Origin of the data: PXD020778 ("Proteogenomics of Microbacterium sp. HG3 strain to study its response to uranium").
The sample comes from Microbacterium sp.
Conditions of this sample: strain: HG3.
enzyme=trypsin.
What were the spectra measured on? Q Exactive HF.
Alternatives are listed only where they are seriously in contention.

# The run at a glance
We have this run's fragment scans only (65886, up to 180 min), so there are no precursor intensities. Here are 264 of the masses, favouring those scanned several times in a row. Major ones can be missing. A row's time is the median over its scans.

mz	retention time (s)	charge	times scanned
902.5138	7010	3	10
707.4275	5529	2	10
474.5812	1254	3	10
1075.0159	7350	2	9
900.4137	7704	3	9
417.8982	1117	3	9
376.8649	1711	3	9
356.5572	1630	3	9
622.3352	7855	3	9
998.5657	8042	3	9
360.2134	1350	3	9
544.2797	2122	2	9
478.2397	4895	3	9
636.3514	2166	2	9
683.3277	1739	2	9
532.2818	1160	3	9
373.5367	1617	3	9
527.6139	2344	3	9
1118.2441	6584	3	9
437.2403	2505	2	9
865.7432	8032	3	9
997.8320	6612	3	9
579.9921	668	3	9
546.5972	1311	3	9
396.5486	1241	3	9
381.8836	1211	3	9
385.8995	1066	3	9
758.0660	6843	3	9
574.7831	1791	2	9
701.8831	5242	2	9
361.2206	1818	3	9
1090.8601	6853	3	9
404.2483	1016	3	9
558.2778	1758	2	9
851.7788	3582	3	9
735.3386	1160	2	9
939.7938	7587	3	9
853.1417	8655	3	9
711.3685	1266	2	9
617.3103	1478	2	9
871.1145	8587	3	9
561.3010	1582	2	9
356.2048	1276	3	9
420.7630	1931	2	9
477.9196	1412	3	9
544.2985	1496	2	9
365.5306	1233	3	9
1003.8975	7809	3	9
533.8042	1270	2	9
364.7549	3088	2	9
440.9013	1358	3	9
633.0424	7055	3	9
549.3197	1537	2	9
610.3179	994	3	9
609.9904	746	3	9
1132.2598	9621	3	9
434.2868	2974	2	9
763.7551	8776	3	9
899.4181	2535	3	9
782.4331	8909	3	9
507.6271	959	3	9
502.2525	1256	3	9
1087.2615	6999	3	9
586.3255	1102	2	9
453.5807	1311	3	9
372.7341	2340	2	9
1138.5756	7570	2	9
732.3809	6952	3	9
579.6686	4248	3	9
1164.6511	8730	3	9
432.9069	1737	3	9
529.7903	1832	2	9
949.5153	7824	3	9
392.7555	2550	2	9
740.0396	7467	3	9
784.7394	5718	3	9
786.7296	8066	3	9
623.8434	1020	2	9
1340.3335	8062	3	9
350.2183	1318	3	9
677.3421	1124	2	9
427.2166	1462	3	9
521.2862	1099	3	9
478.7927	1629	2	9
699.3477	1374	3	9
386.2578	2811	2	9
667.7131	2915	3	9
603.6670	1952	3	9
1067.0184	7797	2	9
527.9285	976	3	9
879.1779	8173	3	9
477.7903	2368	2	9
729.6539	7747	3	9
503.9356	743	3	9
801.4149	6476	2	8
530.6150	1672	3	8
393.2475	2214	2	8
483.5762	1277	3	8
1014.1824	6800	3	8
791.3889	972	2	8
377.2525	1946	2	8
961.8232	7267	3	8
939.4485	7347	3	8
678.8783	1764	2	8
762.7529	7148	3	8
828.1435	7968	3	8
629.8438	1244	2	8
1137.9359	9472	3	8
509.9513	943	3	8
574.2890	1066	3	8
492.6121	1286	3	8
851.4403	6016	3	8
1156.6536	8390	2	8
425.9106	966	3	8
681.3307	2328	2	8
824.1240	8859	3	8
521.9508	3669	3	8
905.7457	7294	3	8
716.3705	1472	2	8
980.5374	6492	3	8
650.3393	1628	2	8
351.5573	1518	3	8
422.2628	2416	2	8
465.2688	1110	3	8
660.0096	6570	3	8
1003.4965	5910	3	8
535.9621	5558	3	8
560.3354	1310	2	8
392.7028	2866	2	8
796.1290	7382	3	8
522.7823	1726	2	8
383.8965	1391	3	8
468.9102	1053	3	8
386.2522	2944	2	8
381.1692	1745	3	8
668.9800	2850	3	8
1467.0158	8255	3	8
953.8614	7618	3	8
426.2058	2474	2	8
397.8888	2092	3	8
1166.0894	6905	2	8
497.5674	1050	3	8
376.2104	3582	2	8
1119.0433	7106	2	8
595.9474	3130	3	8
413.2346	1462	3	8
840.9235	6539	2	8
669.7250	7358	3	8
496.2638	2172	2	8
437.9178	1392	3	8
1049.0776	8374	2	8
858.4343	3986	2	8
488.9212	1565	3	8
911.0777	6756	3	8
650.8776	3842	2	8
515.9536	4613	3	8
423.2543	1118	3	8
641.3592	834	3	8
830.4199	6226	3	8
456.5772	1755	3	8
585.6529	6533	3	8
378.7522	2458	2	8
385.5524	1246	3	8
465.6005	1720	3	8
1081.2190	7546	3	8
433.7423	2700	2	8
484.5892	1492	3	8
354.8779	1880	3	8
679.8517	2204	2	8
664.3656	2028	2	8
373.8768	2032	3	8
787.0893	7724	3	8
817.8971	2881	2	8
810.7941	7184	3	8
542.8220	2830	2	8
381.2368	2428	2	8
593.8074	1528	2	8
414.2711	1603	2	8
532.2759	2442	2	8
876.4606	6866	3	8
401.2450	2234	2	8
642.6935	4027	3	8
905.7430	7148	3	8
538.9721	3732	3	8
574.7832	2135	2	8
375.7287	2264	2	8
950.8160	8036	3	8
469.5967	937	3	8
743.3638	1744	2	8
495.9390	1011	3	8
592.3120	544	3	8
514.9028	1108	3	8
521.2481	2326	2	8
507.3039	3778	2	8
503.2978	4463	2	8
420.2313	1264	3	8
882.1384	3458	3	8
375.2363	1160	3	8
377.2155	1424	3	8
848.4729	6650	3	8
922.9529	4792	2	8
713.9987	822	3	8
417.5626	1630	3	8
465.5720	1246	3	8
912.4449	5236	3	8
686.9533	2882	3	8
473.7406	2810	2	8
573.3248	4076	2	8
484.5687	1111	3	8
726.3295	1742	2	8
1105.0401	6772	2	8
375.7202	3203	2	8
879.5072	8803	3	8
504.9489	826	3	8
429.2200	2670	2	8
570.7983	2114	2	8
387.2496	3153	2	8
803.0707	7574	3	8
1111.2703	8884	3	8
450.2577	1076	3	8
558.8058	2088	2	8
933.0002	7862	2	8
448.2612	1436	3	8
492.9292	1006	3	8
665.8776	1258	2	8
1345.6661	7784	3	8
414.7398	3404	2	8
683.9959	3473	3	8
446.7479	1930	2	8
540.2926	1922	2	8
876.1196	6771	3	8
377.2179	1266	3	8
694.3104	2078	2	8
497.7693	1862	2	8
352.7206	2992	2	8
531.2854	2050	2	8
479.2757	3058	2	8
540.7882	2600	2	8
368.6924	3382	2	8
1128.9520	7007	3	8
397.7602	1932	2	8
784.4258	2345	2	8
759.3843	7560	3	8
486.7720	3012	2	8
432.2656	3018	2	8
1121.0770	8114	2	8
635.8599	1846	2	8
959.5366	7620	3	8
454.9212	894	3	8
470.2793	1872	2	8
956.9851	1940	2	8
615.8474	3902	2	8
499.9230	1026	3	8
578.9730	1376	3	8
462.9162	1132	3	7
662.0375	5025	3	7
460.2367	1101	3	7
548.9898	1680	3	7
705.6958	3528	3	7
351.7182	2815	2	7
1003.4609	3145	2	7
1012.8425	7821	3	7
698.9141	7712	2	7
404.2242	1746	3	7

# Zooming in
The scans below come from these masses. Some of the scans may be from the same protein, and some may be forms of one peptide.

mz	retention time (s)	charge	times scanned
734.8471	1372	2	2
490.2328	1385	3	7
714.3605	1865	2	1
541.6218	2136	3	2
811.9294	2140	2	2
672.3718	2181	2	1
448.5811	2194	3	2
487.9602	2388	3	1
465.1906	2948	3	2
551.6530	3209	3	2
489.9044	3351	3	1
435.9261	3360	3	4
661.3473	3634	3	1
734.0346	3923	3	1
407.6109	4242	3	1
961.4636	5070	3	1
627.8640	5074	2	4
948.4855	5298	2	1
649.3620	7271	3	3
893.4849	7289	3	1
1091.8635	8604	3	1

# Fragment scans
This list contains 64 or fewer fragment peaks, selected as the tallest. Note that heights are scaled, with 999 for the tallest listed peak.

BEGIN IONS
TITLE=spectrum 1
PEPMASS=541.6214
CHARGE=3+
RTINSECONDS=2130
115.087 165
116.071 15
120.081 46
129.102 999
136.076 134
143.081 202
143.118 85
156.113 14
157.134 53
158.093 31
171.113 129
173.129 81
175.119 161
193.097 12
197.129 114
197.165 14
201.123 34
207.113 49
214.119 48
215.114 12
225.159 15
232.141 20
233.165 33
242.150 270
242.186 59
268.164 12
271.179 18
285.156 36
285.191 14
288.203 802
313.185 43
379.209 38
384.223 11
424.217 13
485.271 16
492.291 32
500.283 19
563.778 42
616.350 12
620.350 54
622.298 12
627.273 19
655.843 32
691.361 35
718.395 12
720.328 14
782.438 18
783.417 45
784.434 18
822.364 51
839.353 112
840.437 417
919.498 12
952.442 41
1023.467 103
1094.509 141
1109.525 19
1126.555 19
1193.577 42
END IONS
Best hit: AAVAAIPDEERPDLR
Reliability: 0.99
Competing matches: none close
Assigned peaks: 115.087: a2; 143.081: b2; 158.093: y1-NH3; 175.119: y1; 242.150: b3; 271.179: y2-NH3; 285.191: a4; 288.203: y2; 313.185: b4; 384.223: b5; 500.283: y4; 563.778: y9²⁺; 627.273: internal-PDEER; 655.843: y11²⁺; 691.361: y12²⁺; 1109.525: y9-NH3; 1126.555: y9

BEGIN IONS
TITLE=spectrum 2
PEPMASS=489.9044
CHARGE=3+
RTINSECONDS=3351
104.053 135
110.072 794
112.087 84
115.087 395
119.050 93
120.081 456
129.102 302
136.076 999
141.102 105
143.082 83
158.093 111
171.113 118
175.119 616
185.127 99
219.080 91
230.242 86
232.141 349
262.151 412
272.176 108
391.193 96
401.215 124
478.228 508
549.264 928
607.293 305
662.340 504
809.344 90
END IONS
Best hit: FGPMSDAVIASESR selected as M+1
Reliability: 0.90
Competing matches: none close
Assigned peaks: 104.053: immonium M; 112.087: immonium R-NH3; 120.081: immonium F; 158.093: y1-NH3; 171.113: internal-AV; 175.119: y1; 185.127: internal-IA; 219.080: internal-MS; 262.151: y2; 391.193: y3; 478.228: y4; 549.264: y5

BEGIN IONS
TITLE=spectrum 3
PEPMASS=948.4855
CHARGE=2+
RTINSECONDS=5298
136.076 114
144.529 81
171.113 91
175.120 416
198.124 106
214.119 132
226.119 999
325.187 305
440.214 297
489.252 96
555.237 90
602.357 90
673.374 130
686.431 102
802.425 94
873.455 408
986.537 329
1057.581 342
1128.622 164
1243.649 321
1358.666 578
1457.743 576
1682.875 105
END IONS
Best hit: VNPQVDDAALAEALWQR
Reliability: 0.99
Competing matches: none close
Assigned peaks: 175.120: y1; 198.124: internal-PQ-CO; 214.119: b2; 226.119: internal-PQ; 325.187: internal-PQV; 440.214: internal-PQVD; 489.252: y3; 673.374: y5; 802.425: y6; 873.455: y7; 986.537: y8; 1057.581: y9; 1128.622: y10; 1243.649: y11; 1358.666: y12; 1457.743: y13; 1682.875: y15

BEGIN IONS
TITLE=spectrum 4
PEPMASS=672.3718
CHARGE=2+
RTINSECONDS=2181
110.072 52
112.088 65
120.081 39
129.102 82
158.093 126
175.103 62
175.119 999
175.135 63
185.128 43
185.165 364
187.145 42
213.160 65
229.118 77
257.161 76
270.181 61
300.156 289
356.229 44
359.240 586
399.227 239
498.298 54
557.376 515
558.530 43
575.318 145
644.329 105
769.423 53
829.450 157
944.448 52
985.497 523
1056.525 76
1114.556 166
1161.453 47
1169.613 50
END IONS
Best hit: LVGLDRDTDALR
Reliability: 0.90
Competing matches: none close
Assigned peaks: 112.088: immonium R-NH3; 158.093: y1-NH3; 175.119: y1; 185.128: internal-AL; 185.165: a2; 213.160: b2; 229.118: internal-LD; 270.181: b3; 300.156: internal-DAL; 359.240: y3; 498.298: b5; 575.318: y5; 769.423: b7; 944.448: y8-NH3; 985.497: b9; 1056.525: b10; 1114.556: y10-NH3; 1169.613: b11

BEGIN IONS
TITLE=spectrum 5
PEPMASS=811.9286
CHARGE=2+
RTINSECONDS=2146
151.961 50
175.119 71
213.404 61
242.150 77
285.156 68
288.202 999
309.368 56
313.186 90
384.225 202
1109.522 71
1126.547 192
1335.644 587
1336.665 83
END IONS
The same neutral mass as scan 1, in a different charge state and at about the same time. Shared peaks include that scan's b3, b4, b5, y1, y2 and y9.
Best hit: AAVAAIPDEERPDLR
Reliability: 0.90
Competing matches: none close
Assigned peaks: 175.119: y1; 242.150: b3; 288.202: y2; 313.186: b4; 384.225: b5; 1109.522: y9-NH3; 1126.547: y9; 1335.644: b13

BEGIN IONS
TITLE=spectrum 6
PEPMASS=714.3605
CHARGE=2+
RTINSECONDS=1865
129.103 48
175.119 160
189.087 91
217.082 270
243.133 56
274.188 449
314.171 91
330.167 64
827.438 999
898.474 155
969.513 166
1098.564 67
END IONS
Best hit: SELEAAPAGAAADVR
Reliability: 0.99
Competing matches: none close
Assigned peaks: 175.119: y1; 189.087: a2; 217.082: b2; 243.133: internal-EL; 274.188: y2; 314.171: internal-LEA; 330.167: b3; 827.438: y9; 898.474: y10; 969.513: y11; 1098.564: y12

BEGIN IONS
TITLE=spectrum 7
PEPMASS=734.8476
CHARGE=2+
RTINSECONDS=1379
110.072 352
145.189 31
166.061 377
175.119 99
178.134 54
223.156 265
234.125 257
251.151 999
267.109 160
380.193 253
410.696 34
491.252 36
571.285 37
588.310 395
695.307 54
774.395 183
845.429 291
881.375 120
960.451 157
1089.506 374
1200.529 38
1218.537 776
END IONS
Best hit: LHEEDAWPTTGGR
Reliability: 0.99
Competing matches: none close
Assigned peaks: 110.072: immonium H; 175.119: y1; 223.156: a2; 251.151: b2; 267.109: internal-HE; 380.193: b3; 491.252: y5; 571.285: y6-NH3; 588.310: y6; 695.307: b6; 774.395: y7; 845.429: y8; 881.375: b7; 960.451: y9; 1089.506: y10; 1200.529: y11-H2O; 1218.537: y11

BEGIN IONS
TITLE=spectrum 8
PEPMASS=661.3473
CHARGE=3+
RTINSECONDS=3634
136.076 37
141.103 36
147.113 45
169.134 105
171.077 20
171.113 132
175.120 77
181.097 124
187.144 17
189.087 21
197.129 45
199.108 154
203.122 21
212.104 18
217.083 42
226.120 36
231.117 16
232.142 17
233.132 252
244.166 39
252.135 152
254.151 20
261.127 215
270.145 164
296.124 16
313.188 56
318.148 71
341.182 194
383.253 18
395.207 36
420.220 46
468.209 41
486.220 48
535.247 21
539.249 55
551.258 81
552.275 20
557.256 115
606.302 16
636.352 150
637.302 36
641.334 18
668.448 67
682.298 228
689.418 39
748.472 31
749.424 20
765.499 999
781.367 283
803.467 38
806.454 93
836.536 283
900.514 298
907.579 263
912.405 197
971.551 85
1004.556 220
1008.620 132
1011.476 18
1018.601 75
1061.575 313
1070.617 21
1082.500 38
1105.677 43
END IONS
Best hit: HGAEGVMVMVAPNGTTVALK
Reliability: 0.90
Competing matches: none close
Assigned peaks: 147.113: y1; 551.258: b6; 682.298: b7; 689.418: y7; 781.367: b8; 803.467: y8; 900.514: y9; 912.405: b9; 971.551: y10; 1011.476: b10; 1070.617: y11

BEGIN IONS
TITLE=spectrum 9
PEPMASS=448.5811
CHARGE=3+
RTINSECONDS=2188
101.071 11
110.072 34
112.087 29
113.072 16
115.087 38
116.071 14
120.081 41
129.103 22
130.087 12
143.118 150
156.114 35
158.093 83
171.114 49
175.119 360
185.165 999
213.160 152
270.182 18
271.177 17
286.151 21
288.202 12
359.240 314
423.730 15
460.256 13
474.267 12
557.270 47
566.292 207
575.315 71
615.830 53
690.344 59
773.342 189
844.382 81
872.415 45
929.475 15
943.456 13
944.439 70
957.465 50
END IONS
Same neutral mass as scan 4, in a different charge state and at about the same time. Recurring here: that scan's b2, b3, y1, y3 and y5.
Best hit: LVGLDRDTDALR
Reliability: 0.99
Competing matches: none close
Assigned peaks: 112.087: immonium R-NH3; 143.118: internal-GL-CO; 158.093: y1-NH3; 171.114: internal-GL; 175.119: y1; 185.165: a2; 213.160: b2; 270.182: b3; 271.177: y2-NH3; 288.202: y2; 359.240: y3; 423.730: y7²⁺; 474.267: y4; 566.292: y10²⁺; 575.315: y5; 615.830: y11²⁺; 690.344: y6; 943.456: y8-H2O; 944.439: y8-NH3

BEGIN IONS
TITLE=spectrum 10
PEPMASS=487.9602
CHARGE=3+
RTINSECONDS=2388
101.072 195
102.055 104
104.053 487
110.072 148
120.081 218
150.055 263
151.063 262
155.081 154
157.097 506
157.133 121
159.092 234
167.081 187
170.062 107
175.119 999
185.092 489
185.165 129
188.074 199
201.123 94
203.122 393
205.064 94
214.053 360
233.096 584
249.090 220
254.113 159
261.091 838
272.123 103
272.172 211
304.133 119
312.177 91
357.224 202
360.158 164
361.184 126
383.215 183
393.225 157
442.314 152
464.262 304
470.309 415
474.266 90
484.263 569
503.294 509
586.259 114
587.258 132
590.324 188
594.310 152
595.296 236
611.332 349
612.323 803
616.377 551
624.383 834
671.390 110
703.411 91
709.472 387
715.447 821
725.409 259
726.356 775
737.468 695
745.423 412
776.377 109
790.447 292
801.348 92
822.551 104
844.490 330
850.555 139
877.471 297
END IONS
Best hit: RSLIPGLLQTAHR
Reliability: 0.99
Competing matches: none close
Assigned peaks: 101.072: immonium Q; 110.072: immonium H; 175.119: y1; 312.177: y2; 357.224: b3; 383.215: y3; 442.314: a4; 470.309: b4; 484.263: y4; 594.310: y5-H2O; 595.296: y5-NH3; 612.323: y5; 624.383: b6; 709.472: a7; 725.409: y6; 737.468: b7; 822.551: a8; 850.555: b8
Likely co-fragmented peptide: MEVISQLR, charge 2, m/z 488.27; its peaks: 261.091: b2; 360.158: b3; 503.294: y4; 616.377: y5; 715.447: y6; 844.490: y7

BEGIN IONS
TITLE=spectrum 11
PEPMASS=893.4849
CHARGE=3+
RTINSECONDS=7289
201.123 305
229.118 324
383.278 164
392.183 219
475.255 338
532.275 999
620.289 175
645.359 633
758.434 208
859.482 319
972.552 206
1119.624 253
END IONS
Best hit: VEYVEKQPTLEEIFLTLIGPSSGK selected as M+1
Reliability: 0.90
Competing matches: none close
Assigned peaks: 201.123: a2; 229.118: b2; 392.183: b3; 475.255: y5; 532.275: y6; 620.289: b5; 645.359: y7; 758.434: y8; 859.482: y9; 1119.624: y11

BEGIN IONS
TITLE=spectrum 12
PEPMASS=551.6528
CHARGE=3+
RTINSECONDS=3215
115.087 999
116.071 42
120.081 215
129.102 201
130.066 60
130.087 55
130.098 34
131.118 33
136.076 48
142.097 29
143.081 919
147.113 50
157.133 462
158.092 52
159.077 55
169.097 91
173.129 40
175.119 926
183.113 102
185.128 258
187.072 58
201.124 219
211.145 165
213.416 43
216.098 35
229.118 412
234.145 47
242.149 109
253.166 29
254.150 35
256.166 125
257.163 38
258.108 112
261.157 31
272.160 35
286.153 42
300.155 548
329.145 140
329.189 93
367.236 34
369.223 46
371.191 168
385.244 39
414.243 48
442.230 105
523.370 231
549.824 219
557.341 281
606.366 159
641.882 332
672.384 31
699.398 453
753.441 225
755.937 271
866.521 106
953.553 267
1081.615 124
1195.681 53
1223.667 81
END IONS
Best hit: AALDAIQSIGRPSVVR
Reliability: 0.90
Competing matches: none close
Assigned peaks: 115.087: a2; 143.081: b2; 157.133: internal-AL-CO; 158.092: y1-NH3; 159.077: internal-DA-CO; 173.129: internal-SI-CO; 175.119: y1; 183.113: internal-SI-H2O; 185.128: internal-AL; 187.072: internal-DA; 201.124: internal-SI; 216.098: internal-QS; 229.118: internal-LD; 242.149: internal-IQ; 256.166: b3; 257.163: y2-NH3; 300.155: internal-ALD; 371.191: b4; 414.243: internal-SIGR; 442.230: b5; 549.824: y10²⁺; 557.341: y5; 606.366: y11²⁺; 641.882: y12²⁺; 699.398: y13²⁺; 753.441: y7-NH3; 755.937: y14²⁺; 866.521: y8-NH3; 953.553: y9-NH3; 1081.615: y10-NH3

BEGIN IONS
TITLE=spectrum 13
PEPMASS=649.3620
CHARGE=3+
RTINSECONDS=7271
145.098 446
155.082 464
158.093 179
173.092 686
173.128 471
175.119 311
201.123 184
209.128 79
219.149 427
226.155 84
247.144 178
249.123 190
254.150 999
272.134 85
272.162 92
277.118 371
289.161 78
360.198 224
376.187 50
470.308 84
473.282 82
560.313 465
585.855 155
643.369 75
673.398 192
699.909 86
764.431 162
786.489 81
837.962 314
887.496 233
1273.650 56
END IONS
Best hit: ATVFELDLDRILSLAGGR
Reliability: 0.99
Competing matches: none close
Assigned peaks: 145.098: a2; 155.082: b2-H2O; 158.093: y1-NH3; 173.092: b2; 173.128: internal-TV-CO; 175.119: y1; 201.123: internal-TV; 219.149: internal-VF-CO; 247.144: internal-VF; 249.123: internal-FE-CO; 254.150: b3-H2O; 272.134: y3-NH3; 272.162: b3; 277.118: internal-FE; 289.161: y3; 360.198: y4; 376.187: internal-VFE; 470.308: internal-RILS; 473.282: y5; 560.313: y6; 585.855: y11²⁺; 643.369: y12²⁺; 673.398: y7; 699.909: y13²⁺; 764.431: y14²⁺; 786.489: y8; 837.962: y15²⁺; 887.496: y16²⁺

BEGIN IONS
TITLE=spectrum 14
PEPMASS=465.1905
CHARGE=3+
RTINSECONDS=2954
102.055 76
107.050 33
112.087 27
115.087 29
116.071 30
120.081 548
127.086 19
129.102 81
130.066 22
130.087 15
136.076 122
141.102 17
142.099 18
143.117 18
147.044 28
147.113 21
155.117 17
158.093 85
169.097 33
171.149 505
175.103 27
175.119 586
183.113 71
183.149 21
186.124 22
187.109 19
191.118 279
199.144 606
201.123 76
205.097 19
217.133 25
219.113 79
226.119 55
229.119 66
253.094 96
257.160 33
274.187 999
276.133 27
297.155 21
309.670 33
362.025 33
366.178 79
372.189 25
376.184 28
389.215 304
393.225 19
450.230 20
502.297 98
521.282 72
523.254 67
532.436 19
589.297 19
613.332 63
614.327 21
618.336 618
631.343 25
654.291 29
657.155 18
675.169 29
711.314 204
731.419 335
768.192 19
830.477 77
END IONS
Best hit: unassigned

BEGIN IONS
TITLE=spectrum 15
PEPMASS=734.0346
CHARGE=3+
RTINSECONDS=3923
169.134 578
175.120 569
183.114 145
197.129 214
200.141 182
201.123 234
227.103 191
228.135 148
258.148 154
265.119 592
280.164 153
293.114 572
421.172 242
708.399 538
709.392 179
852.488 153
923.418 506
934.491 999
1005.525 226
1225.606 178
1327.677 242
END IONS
Best hit: YEQVGTPVTGYAPEPWHLR
Reliability: 0.90
Competing matches: none close
Assigned peaks: 169.134: internal-PV-CO; 175.120: y1; 183.114: internal-VT-H2O; 197.129: internal-PV; 200.141: internal-QV-CO; 201.123: internal-VT; 227.103: internal-PE; 228.135: internal-QV; 258.148: internal-VGT; 265.119: a2; 293.114: b2; 421.172: b3; 708.399: y5; 934.491: y7; 1005.525: y8; 1225.606: y10

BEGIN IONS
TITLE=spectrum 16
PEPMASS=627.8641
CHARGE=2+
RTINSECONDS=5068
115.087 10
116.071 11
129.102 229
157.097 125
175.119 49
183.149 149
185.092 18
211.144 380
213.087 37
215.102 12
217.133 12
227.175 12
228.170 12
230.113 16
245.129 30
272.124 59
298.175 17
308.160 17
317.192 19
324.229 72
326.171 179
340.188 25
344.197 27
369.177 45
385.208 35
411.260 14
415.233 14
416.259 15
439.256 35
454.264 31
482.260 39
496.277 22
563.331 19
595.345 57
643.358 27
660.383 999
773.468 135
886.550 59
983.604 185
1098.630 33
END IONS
Best hit: GVDPLIPFVAAR
Reliability: 0.99
Competing matches: none close
Assigned peaks: 129.102: a2; 157.097: b2; 175.119: y1; 183.149: internal-PL-CO; 185.092: internal-DP-CO; 211.144: internal-PL; 213.087: internal-DP; 215.102: internal-VD; 217.133: internal-PF-CO; 227.175: internal-LI; 245.129: internal-PF; 272.124: b3; 317.192: y3; 324.229: internal-PLI; 326.171: internal-DPL; 344.197: internal-PFV; 369.177: b4; 415.233: internal-PFVA; 416.259: y4; 439.256: internal-DPLI; 454.264: a5; 482.260: b5; 563.331: y5; 595.345: b6; 643.358: y6-NH3; 660.383: y6; 773.468: y7; 886.550: y8; 983.604: y9; 1098.630: y10

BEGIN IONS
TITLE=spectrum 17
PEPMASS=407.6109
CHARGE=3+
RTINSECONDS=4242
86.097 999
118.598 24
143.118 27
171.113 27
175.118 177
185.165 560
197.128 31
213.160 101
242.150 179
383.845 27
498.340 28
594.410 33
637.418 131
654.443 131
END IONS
Best hit: LVAGLLPLLRR
Reliability: 0.90
Competing matches: none close
Assigned peaks: 86.097: immonium L/I; 143.118: internal-VA-CO; 171.113: internal-VA; 175.118: y1; 185.165: a2; 213.160: b2; 242.150: internal-AGL; 637.418: y5-NH3; 654.443: y5

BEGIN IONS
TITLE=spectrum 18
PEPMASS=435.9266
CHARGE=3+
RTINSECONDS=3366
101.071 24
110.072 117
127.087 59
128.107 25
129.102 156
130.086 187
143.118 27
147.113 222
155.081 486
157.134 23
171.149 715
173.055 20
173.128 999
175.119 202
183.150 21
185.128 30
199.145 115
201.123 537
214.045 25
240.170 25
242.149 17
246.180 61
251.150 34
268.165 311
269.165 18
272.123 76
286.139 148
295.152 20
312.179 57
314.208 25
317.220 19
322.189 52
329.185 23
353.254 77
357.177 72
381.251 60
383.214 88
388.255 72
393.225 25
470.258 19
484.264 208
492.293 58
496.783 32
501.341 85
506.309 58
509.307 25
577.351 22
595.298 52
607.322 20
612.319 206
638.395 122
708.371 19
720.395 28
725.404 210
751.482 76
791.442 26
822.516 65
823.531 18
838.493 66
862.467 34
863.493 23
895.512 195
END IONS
Compared with scan 10, the neutral mass is about 156.10 Da lighter. Recurring here: scan 10's y1, y2, y3, y4, y5 and y6. Shifted by that mass: scan 10's b3 to 201.123 (b2 here), b4 to 314.208 (b3 here).
Best hit: SLIPGLLQTAHR
Reliability: 0.99
Competing matches: none close
Assigned peaks: 101.071: immonium Q; 110.072: immonium H; 127.087: internal-PG-CO; 155.081: internal-PG; 173.128: a2; 175.119: y1; 201.123: b2; 242.149: internal-LQ; 268.165: internal-IPG; 295.152: y2-NH3; 312.179: y2; 314.208: b3; 381.251: internal-LIPG; 383.214: y3; 484.264: y4; 496.783: y9²⁺; 509.307: internal-PGLLQ; 595.298: y5-NH3; 612.319: y5; 708.371: y6-NH3; 725.404: y6; 822.516: b8; 838.493: y7; 895.512: y8

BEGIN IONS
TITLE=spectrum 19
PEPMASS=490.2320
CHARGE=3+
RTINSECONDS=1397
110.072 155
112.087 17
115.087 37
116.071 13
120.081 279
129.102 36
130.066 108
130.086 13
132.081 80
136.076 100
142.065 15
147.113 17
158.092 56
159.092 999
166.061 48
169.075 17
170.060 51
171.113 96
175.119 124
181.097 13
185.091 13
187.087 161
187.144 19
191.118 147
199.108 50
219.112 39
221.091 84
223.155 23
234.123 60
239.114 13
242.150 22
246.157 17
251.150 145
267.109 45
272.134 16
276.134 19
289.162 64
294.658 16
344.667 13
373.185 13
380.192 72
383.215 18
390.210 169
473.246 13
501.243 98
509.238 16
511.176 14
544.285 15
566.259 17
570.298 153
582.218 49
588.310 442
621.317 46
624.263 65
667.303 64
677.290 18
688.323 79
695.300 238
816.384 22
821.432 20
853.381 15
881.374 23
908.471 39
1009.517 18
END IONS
Same neutral mass as scan 7, in a different charge state and at about the same time. Shared peaks include scan 7's b2, b3, b6, b7, y1 and y6.
Best hit: LHEEDAWPTTGGR
Reliability: 0.99
Competing matches: none close
Assigned peaks: 110.072: immonium H; 112.087: immonium R-NH3; 158.092: y1-NH3; 159.092: immonium W; 171.113: internal-PT-CO; 175.119: y1; 181.097: internal-PT-H2O; 199.108: internal-PT; 223.155: a2; 239.114: internal-HE-CO; 251.150: b2; 267.109: internal-HE; 272.134: y3-NH3; 289.162: y3; 294.658: y6²⁺; 373.185: y4-NH3; 380.192: b3; 390.210: y4; 473.246: y5-H2O; 509.238: b4; 511.176: internal-HEED; 570.298: y6-H2O; 588.310: y6; 624.263: b5; 667.303: a6; 677.290: b6-H2O; 695.300: b6; 853.381: a7; 881.374: b7

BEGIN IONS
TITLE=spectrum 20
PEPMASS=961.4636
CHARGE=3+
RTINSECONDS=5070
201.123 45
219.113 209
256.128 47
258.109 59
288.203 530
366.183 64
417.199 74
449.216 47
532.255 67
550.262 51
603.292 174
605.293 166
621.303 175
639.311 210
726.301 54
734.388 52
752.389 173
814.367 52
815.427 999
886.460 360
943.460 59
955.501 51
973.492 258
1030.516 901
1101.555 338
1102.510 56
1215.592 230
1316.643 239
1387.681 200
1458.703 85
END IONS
Best hit: AFFTTAISAEGQEAAATNAGSAPISDDLR
Reliability: 0.99
Competing matches: none close
Assigned peaks: 201.123: internal-IS; 219.113: b2; 256.128: internal-SAP; 258.109: internal-QE; 288.203: y2; 366.183: b3; 449.216: b4-H2O; 550.262: b5-H2O; 605.293: y5; 621.303: b6-H2O; 639.311: b6; 734.388: b7-H2O; 752.389: b7; 815.427: y7; 886.460: y8; 973.492: y9; 1030.516: y10; 1101.555: y11; 1215.592: y12; 1316.643: y13; 1387.681: y14; 1458.703: y15

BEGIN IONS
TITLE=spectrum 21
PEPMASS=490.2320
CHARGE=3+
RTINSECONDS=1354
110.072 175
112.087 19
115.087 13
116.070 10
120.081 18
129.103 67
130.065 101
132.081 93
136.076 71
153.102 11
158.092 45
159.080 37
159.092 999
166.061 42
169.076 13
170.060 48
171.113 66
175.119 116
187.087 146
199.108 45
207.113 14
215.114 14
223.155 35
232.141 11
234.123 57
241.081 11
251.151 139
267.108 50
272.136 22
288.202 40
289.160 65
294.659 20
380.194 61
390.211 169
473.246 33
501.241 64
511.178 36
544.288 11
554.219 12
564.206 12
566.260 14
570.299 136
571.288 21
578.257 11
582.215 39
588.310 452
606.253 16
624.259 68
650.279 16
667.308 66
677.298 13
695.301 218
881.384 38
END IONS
The same precursor as scan 19. Shared peaks include that scan's b5, b6, b7, y1, y3, y4, y6 and y6²⁺.
Best hit: LHEEDAWPTTGGR
Reliability: 0.99
Competing matches: none close
Assigned peaks: 110.072: immonium H; 112.087: immonium R-NH3; 158.092: y1-NH3; 159.092: immonium W; 171.113: internal-PT-CO; 175.119: y1; 199.108: internal-PT; 215.114: y2-NH3; 223.155: a2; 232.141: y2; 251.151: b2; 267.108: internal-HE; 272.136: y3-NH3; 289.160: y3; 294.659: y6²⁺; 380.194: b3; 390.211: y4; 473.246: y5-H2O; 511.178: internal-HEED; 570.299: y6-H2O; 571.288: y6-NH3; 588.310: y6; 606.253: b5-H2O; 624.259: b5; 667.308: a6; 695.301: b6; 881.384: b7

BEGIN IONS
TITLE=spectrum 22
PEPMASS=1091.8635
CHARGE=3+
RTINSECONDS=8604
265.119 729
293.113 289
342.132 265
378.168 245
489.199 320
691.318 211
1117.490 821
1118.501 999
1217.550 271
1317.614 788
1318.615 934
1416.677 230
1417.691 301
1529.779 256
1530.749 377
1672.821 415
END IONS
Best hit: EYVDLAADATPEDVLAALVTVGFEEEDVHR
Reliability: 0.60
Competing matches: none close
Assigned peaks: 265.119: a2; 293.113: b2; 342.132: internal-PED; 378.168: internal-YVD; 489.199: b4-H2O; 691.318: b6; 1117.490: y9; 1118.501: y9+i; 1317.614: y11; 1318.615: y11+i; 1416.677: y12; 1417.691: y12+i; 1529.779: y13

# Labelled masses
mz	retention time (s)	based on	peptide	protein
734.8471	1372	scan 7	LHEEDAWPTTGGR	-
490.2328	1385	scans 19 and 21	LHEEDAWPTTGGR	-
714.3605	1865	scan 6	SELEAAPAGAAADVR	-
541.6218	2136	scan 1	AAVAAIPDEERPDLR	-
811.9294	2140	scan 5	AAVAAIPDEERPDLR	-
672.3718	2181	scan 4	LVGLDRDTDALR	rsmH
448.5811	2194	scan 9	LVGLDRDTDALR	rsmH
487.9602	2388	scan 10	RSLIPGLLQTAHR	pheT
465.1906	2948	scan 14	unknown	-
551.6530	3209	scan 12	AALDAIQSIGRPSVVR	-
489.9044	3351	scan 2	FGPMSDAVIASESR selected as M+1	-
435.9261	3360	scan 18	SLIPGLLQTAHR	pheT
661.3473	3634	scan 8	HGAEGVMVMVAPNGTTVALK	-
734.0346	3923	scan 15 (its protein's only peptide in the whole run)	YEQVGTPVTGYAPEPWHLR	D-alanyl-D-alanine carboxypeptidase-like core domain-containing protein (A0A4Y4BA27) (rests on one peptide)
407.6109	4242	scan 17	LVAGLLPLLRR	SDR family oxidoreductase (A0ACD4B2B6)
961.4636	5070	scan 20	AFFTTAISAEGQEAAATNAGSAPISDDLR	-
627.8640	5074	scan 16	GVDPLIPFVAAR	pheT
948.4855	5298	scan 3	VNPQVDDAALAEALWQR	-
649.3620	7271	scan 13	ATVFELDLDRILSLAGGR	pheT
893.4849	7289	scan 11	VEYVEKQPTLEEIFLTLIGPSSGK selected as M+1	-
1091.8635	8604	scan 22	EYVDLAADATPEDVLAALVTVGFEEEDVHR (uncertain)	pheT, if the peptide is right

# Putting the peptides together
- Scans 10, 13, 16 and 18: 4 peptides of Phenylalanine--tRNA ligase beta subunit (pheT, A0AAJ5VDG8, Microbacterium maritypicum). These scans cover residues 378-389, 564-576 and 718-735 of its 836 residues. Scan 22 may belong here too.